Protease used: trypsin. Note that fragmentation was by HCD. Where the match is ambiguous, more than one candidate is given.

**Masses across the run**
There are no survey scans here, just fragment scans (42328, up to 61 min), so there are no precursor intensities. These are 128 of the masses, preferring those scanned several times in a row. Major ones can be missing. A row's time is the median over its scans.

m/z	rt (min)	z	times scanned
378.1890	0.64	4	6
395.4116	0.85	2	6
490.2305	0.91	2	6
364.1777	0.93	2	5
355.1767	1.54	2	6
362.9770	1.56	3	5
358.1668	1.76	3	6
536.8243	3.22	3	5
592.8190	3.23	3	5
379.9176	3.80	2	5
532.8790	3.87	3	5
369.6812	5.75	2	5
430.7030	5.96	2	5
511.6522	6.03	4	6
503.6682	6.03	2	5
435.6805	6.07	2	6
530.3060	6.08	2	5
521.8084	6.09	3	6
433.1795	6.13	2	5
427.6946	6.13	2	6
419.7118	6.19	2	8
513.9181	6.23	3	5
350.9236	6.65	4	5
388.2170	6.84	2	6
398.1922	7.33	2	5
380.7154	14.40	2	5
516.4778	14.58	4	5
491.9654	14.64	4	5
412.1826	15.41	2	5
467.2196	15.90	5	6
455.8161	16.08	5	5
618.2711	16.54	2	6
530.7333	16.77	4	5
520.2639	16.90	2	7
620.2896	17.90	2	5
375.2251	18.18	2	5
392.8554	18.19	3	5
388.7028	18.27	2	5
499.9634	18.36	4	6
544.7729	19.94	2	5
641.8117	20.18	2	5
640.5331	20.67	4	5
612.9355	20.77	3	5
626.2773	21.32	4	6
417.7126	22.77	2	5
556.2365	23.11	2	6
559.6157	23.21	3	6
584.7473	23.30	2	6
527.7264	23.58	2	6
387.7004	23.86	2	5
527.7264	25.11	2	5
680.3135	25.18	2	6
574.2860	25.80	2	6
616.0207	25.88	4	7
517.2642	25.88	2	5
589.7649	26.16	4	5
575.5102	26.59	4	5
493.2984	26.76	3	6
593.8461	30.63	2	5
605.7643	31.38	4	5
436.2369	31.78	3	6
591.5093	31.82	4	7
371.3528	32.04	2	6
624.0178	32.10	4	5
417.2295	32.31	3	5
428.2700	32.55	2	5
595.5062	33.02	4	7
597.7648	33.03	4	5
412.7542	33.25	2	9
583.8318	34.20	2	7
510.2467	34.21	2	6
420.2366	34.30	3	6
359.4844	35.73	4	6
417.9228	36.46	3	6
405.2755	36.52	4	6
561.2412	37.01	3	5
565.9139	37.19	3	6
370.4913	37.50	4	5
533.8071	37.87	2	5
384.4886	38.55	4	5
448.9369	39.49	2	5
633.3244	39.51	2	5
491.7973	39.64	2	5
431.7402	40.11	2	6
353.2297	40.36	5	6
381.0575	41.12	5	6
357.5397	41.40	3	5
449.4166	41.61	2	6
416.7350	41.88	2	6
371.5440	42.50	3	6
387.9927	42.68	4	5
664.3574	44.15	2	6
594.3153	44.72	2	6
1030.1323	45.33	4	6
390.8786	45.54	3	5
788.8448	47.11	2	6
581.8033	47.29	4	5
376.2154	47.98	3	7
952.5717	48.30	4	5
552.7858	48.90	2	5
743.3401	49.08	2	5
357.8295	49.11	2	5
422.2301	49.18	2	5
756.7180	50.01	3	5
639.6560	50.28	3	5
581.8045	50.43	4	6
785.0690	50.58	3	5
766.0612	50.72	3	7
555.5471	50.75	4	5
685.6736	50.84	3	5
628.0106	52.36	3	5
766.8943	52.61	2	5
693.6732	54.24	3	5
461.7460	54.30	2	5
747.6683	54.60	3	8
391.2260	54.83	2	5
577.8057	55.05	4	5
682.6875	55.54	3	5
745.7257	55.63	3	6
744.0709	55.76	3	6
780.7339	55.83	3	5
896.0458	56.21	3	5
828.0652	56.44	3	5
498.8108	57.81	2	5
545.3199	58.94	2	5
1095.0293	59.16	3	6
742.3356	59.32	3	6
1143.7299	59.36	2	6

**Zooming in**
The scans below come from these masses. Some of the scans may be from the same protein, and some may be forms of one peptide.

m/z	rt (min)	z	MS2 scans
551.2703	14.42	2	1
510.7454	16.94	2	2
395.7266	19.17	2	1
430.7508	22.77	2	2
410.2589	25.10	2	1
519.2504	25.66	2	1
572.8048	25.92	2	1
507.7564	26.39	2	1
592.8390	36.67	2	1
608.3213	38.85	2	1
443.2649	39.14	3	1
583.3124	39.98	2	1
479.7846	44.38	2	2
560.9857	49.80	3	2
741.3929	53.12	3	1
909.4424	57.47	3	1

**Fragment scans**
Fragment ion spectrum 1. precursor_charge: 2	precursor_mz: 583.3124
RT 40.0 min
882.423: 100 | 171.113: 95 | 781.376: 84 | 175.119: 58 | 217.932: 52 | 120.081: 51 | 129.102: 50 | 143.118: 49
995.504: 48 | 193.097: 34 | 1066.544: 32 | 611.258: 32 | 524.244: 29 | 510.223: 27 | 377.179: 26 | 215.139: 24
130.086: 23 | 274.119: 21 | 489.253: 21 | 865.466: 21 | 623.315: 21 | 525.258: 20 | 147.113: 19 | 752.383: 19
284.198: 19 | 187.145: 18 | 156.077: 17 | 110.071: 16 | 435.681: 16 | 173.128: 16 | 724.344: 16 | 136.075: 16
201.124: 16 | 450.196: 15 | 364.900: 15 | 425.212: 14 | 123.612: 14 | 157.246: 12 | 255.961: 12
Interpreted peaks: 129.10 is y1-H2O; 130.09 is y1-NH3; 143.12 is a2; 147.11 is y1; 171.11 is b2; 187.15 is internal-LT-CO; 215.14 is internal-LT; 284.20 is b3; 489.25 is y9-H2O²⁺; 510.22 is y4; 525.26 is y10-NH3²⁺; 781.38 is y7; 882.42 is y8; 995.50 is y9; 1066.54 is y10
Match: VALTGLTM(+31.99)AEK [fairly high, 85%]

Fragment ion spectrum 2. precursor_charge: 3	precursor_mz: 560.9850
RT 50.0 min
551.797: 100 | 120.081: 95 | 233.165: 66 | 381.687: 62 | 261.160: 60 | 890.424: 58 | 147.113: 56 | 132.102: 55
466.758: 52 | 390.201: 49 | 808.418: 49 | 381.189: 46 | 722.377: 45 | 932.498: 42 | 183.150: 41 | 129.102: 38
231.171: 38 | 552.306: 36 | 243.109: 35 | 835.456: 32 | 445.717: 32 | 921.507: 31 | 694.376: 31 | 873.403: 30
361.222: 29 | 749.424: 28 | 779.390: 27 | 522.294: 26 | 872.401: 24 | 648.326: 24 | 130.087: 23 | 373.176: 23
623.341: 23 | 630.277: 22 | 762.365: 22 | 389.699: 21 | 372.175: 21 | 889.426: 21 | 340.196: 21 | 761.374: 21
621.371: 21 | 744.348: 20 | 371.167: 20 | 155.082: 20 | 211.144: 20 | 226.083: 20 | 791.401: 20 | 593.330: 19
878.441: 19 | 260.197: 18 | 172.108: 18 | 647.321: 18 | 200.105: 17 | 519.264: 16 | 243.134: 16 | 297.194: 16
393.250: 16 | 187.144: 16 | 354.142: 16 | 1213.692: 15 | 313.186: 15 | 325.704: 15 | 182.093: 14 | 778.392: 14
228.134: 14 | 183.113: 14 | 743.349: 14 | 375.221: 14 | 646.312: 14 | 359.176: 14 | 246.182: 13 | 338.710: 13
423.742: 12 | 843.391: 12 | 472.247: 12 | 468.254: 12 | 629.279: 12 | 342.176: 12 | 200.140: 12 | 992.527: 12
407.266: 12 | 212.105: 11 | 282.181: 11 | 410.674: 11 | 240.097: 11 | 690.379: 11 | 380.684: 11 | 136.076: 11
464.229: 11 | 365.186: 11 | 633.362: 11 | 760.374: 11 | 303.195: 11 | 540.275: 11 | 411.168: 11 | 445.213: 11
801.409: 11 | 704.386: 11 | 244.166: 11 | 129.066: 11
Interpreted peaks: 120.08 is imm F; 129.07 is b1; 129.10 is y1-H2O; 130.09 is y1-NH3; 147.11 is y1; 246.18 is y2; 282.18 is internal-PLA; 340.20 is internal-PNK; 375.22 is b7²⁺; 393.25 is y3; 423.74 is b8²⁺; 466.76 is y8²⁺; 468.25 is b4; 522.29 is y4; 593.33 is y5; 621.37 is internal-PNKPLA; 722.38 is y6; 749.42 is b7; 835.46 is y7; 932.50 is y8; 1213.69 is y11
Match: (+57.02)-APNKPLAPLEAEFVK [fairly high, 85%]

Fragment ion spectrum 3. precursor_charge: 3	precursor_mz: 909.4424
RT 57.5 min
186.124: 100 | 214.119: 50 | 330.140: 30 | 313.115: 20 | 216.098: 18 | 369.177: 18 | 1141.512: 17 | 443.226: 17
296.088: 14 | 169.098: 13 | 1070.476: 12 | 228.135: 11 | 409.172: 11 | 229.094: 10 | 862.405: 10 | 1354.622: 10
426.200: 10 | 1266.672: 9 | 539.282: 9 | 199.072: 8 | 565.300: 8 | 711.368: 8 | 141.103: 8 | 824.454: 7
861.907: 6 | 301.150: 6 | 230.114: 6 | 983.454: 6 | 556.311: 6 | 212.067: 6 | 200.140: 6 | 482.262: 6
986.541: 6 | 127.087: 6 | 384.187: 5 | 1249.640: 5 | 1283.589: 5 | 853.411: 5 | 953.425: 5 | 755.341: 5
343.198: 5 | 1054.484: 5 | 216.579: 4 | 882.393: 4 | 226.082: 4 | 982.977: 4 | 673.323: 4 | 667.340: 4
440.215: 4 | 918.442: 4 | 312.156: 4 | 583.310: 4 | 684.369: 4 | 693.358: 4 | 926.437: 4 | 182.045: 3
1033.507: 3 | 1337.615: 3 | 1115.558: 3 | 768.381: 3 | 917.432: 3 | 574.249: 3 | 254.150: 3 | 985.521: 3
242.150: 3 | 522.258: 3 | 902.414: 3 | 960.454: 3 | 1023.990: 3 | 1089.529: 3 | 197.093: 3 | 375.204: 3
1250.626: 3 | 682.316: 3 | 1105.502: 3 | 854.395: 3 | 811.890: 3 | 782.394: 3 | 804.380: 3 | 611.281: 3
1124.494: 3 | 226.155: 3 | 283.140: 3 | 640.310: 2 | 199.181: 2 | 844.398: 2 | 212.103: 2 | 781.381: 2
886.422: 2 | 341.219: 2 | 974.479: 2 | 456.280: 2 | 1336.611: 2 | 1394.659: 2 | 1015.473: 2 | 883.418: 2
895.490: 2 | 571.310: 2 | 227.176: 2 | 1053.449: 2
Interpreted peaks: nothing assigned
Match: unknown

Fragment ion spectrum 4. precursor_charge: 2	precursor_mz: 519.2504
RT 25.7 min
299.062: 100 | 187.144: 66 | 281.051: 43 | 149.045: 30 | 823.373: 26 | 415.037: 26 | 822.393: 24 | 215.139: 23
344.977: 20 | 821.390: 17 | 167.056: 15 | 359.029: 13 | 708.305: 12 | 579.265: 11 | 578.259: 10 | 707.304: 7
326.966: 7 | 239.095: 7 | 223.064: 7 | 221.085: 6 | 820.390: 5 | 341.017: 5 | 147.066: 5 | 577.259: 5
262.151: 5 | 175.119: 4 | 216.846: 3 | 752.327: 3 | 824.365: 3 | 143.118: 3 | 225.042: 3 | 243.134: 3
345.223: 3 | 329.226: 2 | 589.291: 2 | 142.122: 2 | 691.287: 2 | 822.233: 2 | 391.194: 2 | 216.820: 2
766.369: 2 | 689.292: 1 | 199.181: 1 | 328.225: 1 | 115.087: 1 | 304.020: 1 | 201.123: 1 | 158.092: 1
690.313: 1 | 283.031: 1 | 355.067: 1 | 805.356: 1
Interpreted peaks: 158.09 is y1-NH3; 175.12 is y1; 187.14 is a2; 215.14 is b2; 345.22 is y3; 578.26 is b5; 589.29 is y5; 752.33 is y6; 805.36 is y7-H2O; 823.37 is y7
Match: TIAM(+31.99)EDGLR [fairly high, 90%]

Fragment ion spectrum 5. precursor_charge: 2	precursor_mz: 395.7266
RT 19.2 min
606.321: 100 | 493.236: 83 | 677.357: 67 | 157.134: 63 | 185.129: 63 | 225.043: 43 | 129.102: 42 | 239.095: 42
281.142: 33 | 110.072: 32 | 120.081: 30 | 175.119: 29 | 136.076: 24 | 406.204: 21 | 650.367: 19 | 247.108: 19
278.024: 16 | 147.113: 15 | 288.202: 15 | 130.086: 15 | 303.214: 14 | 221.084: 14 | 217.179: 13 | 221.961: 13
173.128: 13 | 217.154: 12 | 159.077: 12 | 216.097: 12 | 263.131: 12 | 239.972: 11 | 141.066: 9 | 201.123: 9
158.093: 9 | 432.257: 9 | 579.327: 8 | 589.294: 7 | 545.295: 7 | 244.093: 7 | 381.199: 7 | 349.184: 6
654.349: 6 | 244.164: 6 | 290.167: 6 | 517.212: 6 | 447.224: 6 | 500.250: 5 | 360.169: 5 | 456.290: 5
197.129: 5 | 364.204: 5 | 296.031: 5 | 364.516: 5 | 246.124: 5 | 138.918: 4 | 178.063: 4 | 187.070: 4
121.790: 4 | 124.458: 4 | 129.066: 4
Interpreted peaks: 157.13 is a2; 158.09 is y1-NH3; 173.13 is internal-LS-CO; 175.12 is y1; 185.13 is b2; 201.12 is internal-LS; 349.18 is y3; 406.20 is y4; 493.24 is y5; 589.29 is y6-NH3; 606.32 is y6; 677.36 is y7
Match: IALSGSSR [high, 99%]

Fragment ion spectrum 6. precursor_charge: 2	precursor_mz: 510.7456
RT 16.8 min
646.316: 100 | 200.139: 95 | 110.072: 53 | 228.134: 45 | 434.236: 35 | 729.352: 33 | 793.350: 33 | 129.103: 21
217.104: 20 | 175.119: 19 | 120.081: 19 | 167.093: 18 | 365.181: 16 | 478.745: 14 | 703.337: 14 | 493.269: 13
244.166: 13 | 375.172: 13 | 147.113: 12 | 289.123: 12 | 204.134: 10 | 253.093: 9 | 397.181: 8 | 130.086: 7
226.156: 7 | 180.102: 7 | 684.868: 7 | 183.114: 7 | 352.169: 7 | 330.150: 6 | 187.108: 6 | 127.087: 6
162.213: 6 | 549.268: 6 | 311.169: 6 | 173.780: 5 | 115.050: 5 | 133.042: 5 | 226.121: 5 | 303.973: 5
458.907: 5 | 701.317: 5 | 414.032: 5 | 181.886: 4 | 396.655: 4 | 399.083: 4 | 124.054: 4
Interpreted peaks: 115.05 is b1; 175.12 is y1; 200.14 is a2; 228.13 is b2; 311.17 is b3-CH4SO; 365.18 is y7-CH4SO²⁺; 375.17 is b3; 397.18 is y7²⁺; 434.24 is y4; 478.75 is parent-CH4SO²⁺; 549.27 is y5; 646.32 is y6; 729.35 is y7-CH4SO; 793.35 is y7
Match: (+57.02)-GLM(+15.99)PDGTTR [fairly high, 85%]

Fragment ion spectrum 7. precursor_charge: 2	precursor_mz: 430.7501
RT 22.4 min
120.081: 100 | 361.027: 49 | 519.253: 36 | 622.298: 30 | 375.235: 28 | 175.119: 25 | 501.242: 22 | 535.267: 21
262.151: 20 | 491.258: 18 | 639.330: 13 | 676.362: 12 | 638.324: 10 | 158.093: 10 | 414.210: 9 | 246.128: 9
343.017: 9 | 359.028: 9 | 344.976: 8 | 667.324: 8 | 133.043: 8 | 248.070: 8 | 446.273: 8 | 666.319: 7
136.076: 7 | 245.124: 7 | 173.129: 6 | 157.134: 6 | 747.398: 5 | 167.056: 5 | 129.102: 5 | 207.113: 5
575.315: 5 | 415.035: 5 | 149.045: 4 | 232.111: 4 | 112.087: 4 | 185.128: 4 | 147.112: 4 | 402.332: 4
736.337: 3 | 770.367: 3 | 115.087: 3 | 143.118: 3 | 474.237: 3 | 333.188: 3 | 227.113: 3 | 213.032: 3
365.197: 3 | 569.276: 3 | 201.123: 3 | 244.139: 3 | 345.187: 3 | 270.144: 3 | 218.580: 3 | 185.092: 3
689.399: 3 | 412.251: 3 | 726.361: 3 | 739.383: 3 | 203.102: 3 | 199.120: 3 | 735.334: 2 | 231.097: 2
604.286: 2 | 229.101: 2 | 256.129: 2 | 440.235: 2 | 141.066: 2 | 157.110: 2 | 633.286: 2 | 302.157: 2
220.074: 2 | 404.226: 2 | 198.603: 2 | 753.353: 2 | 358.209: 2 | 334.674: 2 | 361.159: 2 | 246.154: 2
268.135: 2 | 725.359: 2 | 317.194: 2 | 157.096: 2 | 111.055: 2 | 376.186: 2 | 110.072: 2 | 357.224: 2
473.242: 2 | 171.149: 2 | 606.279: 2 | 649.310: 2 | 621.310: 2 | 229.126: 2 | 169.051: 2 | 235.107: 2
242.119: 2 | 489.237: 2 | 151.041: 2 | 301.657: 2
Interpreted peaks: 112.09 is imm R-NH3; 157.11 is y1-H2O; 157.13 is a2; 158.09 is y1-NH3; 175.12 is y1; 185.13 is b2; 244.14 is y2-H2O; 245.12 is y2-NH3; 262.15 is y2; 333.19 is y3; 365.20 is y7-H2O²⁺; 446.27 is y4; 575.32 is y5; 676.36 is y6; 747.40 is y7
Match: LATEIASR [fairly high, 90%]
Likely also present: RSTSSFSC(+57.02)LSR/3 at m/z 429.88, with 345.19 is b3; 375.24 is y3; 519.25 is b5; 535.27 is y4; 622.30 is y5; 666.32 is b6; 753.35 is b7

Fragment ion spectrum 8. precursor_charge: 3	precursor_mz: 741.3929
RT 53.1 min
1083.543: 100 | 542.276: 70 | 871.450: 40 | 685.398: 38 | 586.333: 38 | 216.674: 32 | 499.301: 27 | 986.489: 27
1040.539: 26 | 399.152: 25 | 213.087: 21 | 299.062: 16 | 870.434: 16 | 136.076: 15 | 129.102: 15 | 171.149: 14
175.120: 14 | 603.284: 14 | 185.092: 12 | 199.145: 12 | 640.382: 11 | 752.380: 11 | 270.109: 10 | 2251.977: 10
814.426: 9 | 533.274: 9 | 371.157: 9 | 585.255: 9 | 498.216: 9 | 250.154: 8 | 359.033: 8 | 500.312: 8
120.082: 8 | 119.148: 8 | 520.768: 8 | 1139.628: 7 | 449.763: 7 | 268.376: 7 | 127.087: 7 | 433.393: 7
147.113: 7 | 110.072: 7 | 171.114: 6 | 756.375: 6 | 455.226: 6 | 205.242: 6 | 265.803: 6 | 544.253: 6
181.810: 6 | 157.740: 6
Interpreted peaks: 171.11 is internal-VA; 171.15 is a2; 175.12 is y1; 185.09 is internal-SP; 199.15 is b2; 213.09 is internal-PD; 250.15 is y5²⁺; 270.11 is internal-PDG; 399.15 is internal-PDGE; 499.30 is y5; 533.27 is y11-H2O²⁺; 542.28 is y11²⁺; 585.26 is internal-PDGEVS; 586.33 is y6; 603.28 is b6; 685.40 is y7; 814.43 is y8; 870.43 is b9; 871.45 is y9; 986.49 is y10; 1040.54 is b11; 1083.54 is y11; 1139.63 is b12
Match: VVAADM(+15.99)PIGLGVPDGEVSPGVAR [high, 99%]

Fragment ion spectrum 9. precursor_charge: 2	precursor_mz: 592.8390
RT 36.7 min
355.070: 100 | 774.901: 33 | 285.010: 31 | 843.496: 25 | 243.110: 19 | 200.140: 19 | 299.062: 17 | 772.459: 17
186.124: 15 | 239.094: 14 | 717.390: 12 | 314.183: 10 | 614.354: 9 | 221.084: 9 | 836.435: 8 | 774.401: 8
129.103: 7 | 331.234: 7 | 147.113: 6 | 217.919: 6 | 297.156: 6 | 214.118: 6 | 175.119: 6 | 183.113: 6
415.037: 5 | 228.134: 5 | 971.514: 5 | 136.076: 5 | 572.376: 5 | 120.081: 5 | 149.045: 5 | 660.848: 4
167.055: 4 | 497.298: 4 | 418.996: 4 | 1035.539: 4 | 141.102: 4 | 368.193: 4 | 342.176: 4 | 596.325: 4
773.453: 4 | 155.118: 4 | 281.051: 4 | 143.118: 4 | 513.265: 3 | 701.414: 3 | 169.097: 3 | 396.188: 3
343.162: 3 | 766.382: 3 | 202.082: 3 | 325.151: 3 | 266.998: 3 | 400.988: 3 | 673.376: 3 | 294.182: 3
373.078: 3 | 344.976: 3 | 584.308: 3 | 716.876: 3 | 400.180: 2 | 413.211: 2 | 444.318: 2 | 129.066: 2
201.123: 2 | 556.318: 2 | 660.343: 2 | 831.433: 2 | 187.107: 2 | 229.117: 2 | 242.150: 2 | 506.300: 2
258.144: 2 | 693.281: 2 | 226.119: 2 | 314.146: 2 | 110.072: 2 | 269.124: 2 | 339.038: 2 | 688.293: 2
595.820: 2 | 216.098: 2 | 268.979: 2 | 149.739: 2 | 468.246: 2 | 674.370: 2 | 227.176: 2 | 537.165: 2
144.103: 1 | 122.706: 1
Interpreted peaks: 129.07 is b2; 129.10 is y1-H2O; 147.11 is y1; 243.11 is b3; 314.18 is a4; 325.15 is b4-NH3; 331.23 is y3; 342.18 is b4; 396.19 is b5-NH3; 413.21 is b5; 444.32 is y4; 572.38 is y6; 701.41 is y7; 772.46 is y8; 836.44 is b10-H2O; 843.50 is y9
Match: AGNVAAEGAIAIK [high, 99%]

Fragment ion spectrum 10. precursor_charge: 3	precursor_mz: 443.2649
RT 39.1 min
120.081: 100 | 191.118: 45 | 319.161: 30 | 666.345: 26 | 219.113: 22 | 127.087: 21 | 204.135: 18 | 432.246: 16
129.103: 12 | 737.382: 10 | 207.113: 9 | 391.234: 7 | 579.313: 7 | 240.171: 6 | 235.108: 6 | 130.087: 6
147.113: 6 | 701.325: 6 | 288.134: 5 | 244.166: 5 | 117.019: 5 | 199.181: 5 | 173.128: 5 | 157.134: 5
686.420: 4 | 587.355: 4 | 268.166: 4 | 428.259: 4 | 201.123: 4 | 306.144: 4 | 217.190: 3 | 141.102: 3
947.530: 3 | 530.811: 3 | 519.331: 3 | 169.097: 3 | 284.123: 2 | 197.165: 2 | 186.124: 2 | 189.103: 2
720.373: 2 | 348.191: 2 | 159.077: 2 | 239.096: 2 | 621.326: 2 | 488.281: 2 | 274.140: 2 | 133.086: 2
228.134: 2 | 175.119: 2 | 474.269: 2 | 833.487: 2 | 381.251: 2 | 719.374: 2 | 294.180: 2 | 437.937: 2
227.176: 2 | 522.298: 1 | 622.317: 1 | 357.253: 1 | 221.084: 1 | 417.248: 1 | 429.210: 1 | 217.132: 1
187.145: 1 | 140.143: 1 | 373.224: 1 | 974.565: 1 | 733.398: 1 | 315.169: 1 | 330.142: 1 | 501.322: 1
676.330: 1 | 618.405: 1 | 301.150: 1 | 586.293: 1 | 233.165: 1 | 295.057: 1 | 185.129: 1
Interpreted peaks: 120.08 is imm F; 127.09 is a1; 129.10 is y1-H2O; 130.09 is y1-NH3; 147.11 is y1; 240.17 is a2; 268.17 is b2; 294.18 is y2; 315.17 is internal-INS; 330.14 is internal-NSQ; 373.22 is y3-H2O; 381.25 is b3; 391.23 is y3; 417.25 is y7²⁺; 429.21 is internal-NSQV; 474.27 is y8²⁺; 501.32 is y4-H2O; 519.33 is y4; 522.30 is y9-NH3²⁺; 530.81 is y9²⁺; 587.36 is y10²⁺; 618.41 is y5; 833.49 is y7; 947.53 is y8
Match: (+57.02)-PIINSQVKPFK [medium, 75%]

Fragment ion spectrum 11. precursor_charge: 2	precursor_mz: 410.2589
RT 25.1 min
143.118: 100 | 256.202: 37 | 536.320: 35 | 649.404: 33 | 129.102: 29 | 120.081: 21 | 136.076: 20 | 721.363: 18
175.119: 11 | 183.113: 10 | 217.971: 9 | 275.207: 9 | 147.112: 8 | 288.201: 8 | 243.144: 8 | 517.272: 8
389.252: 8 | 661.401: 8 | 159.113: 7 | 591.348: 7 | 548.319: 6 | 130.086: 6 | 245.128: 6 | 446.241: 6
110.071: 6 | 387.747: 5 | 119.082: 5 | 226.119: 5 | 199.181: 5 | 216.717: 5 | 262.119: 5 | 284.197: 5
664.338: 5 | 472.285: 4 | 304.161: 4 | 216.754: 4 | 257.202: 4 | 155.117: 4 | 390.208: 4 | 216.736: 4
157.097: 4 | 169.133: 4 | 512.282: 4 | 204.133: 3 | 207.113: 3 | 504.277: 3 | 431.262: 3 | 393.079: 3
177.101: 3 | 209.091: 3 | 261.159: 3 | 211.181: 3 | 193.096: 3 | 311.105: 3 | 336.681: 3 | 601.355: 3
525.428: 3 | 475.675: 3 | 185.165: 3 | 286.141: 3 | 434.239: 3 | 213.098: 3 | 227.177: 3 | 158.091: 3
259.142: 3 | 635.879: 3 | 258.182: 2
Interpreted peaks: 120.08 is imm F; 143.12 is a2; 158.09 is y1-NH3; 175.12 is y1; 256.20 is a3; 261.16 is internal-LF; 284.20 is b3; 288.20 is y2; 389.25 is y3; 431.26 is b4; 536.32 is y4; 649.40 is y5
Match: AVLFTLR [fairly high, 95%]

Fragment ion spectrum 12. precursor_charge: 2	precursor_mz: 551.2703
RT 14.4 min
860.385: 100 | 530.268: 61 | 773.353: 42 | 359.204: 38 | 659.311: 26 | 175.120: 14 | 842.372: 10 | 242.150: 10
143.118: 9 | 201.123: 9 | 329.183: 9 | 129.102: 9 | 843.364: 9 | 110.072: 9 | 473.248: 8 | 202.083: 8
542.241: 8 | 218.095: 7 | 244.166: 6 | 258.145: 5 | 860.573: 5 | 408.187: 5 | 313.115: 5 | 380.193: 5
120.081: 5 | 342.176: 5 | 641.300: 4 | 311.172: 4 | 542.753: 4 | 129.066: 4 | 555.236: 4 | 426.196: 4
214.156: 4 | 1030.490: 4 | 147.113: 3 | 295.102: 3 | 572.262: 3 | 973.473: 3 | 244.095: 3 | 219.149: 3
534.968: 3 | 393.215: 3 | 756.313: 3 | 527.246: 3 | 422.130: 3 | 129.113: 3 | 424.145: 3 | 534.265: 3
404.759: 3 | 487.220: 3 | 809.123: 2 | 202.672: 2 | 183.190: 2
Interpreted peaks: 129.07 is b2; 129.11 is imm R; 175.12 is y1; 201.12 is internal-IS; 202.08 is internal-SN; 214.16 is a3; 242.15 is b3; 244.10 is internal-NE; 258.15 is internal-GIS; 311.17 is b4-H2O; 329.18 is b4; 342.18 is y3-NH3; 359.20 is y3; 426.20 is b5-NH3; 473.25 is y4; 530.27 is y5; 542.75 is parent-NH3²⁺; 555.24 is b6-NH3; 572.26 is b6; 641.30 is y6-H2O; 659.31 is y6; 773.35 is y7; 842.37 is y8-H2O; 843.36 is y8-NH3; 860.39 is y8; 973.47 is y9; 1030.49 is y10
Match: AGISNEGNP(+15.99)AR [medium, 75%]

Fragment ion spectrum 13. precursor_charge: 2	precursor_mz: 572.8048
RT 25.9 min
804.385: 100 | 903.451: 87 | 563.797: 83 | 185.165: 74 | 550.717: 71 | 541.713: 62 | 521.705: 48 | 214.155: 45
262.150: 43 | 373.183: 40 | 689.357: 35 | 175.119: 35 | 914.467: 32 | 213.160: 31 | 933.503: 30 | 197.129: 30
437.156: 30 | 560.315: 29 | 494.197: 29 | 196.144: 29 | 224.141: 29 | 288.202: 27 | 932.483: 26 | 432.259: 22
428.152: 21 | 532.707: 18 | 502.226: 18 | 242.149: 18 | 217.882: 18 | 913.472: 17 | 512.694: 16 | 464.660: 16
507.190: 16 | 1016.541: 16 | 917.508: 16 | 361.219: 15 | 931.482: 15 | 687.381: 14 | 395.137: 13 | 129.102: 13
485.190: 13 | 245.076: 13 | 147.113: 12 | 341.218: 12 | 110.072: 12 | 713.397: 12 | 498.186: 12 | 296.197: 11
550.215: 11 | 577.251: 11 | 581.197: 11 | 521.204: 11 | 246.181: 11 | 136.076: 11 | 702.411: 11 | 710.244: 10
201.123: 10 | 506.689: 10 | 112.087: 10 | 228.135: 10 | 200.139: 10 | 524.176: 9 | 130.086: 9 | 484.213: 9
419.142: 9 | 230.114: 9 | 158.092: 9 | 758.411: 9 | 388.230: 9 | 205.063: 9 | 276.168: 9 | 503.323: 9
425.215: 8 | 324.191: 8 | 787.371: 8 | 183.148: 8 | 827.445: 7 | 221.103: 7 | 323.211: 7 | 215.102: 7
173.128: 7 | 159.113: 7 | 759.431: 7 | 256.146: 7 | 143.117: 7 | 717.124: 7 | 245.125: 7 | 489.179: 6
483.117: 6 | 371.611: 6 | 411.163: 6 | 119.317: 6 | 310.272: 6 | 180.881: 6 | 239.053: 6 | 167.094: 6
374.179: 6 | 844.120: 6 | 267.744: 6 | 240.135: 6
Interpreted peaks: 112.09 is imm R-NH3; 158.09 is y1-NH3; 175.12 is y1; 214.16 is a2; 224.14 is b2-H2O; 242.15 is b2; 245.13 is y2-NH3; 262.15 is y2; 323.21 is b3-H2O; 324.19 is b3-NH3; 341.22 is b3; 361.22 is y3; 432.26 is y4; 560.32 is y5; 563.80 is parent-H2O²⁺; 689.36 is y6; 804.39 is y7; 903.45 is y8; 1016.54 is y9
Match: QLVN(+0.98)EQAVSR [high, 99%]

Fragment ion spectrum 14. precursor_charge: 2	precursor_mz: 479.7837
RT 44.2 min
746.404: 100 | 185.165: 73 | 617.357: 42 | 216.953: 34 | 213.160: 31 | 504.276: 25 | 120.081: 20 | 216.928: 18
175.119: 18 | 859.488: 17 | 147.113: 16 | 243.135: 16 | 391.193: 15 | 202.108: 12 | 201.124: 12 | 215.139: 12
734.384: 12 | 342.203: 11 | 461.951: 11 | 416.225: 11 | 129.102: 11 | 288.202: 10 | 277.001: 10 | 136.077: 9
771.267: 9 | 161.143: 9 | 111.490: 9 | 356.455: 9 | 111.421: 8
Interpreted peaks: 175.12 is y1; 185.17 is a2; 201.12 is internal-IS; 213.16 is b2; 215.14 is internal-LE-CO; 243.14 is internal-LE; 342.20 is b3; 391.19 is y3; 504.28 is y4; 617.36 is y5; 746.40 is y6; 859.49 is y7
Match: VLELISER [high, 99%]

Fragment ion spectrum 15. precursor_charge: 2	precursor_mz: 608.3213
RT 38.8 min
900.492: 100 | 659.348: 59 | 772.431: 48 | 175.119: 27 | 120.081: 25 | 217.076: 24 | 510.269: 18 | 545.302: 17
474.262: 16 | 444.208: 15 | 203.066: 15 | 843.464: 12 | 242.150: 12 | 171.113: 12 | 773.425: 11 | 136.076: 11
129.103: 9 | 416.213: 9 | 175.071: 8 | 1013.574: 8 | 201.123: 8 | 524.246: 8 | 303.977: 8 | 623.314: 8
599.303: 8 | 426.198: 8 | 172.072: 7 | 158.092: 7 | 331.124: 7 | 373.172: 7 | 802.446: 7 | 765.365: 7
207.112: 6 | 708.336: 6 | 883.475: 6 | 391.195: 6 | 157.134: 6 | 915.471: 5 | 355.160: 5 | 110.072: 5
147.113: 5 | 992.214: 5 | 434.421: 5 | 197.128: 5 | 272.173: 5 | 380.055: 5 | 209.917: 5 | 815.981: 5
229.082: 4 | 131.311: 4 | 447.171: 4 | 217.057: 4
Interpreted peaks: 158.09 is y1-NH3; 171.11 is internal-IG; 175.07 is a2; 175.12 is y1; 203.07 is b2; 242.15 is internal-IGA; 355.16 is b4-H2O; 373.17 is b4; 416.21 is a5; 426.20 is b5-H2O; 444.21 is b5; 474.26 is y4; 545.30 is y5; 659.35 is y6; 772.43 is y7; 843.46 is y8; 883.48 is y9-NH3; 900.49 is y9; 1013.57 is y10
Match: SDIGAINAGLER [high, 99%]

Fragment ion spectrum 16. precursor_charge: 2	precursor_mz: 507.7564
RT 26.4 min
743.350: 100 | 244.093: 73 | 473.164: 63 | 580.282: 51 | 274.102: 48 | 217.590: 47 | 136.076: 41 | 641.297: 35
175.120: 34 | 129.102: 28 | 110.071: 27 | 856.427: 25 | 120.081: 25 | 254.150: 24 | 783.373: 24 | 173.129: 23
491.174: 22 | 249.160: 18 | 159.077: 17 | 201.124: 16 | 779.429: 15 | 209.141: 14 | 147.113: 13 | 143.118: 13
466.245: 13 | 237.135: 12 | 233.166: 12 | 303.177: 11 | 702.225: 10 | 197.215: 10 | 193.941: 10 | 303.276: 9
Interpreted peaks: 136.08 is imm Y; 159.08 is b2; 175.12 is y1; 254.15 is b3-H2O; 303.18 is y2; 466.25 is y3; 580.28 is y4; 743.35 is y5; 856.43 is y6
Match: ASLYNYQR [high, 99%]

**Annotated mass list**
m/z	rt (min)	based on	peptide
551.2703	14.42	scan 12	AGISNEGNP(+15.99)AR (uncertain)
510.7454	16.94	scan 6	(+57.02)-GLM(+15.99)PDGTTR
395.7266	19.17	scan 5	IALSGSSR
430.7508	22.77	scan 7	LATEIASR
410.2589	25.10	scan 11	AVLFTLR
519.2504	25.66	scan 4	TIAM(+31.99)EDGLR
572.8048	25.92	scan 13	QLVN(+0.98)EQAVSR
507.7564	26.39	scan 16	ASLYNYQR
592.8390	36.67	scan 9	AGNVAAEGAIAIK
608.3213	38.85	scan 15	SDIGAINAGLER
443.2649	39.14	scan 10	(+57.02)-PIINSQVKPFK (uncertain)
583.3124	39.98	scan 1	VALTGLTM(+31.99)AEK
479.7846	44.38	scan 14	VLELISER
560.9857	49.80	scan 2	(+57.02)-APNKPLAPLEAEFVK
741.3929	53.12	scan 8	VVAADM(+15.99)PIGLGVPDGEVSPGVAR
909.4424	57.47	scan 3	unknown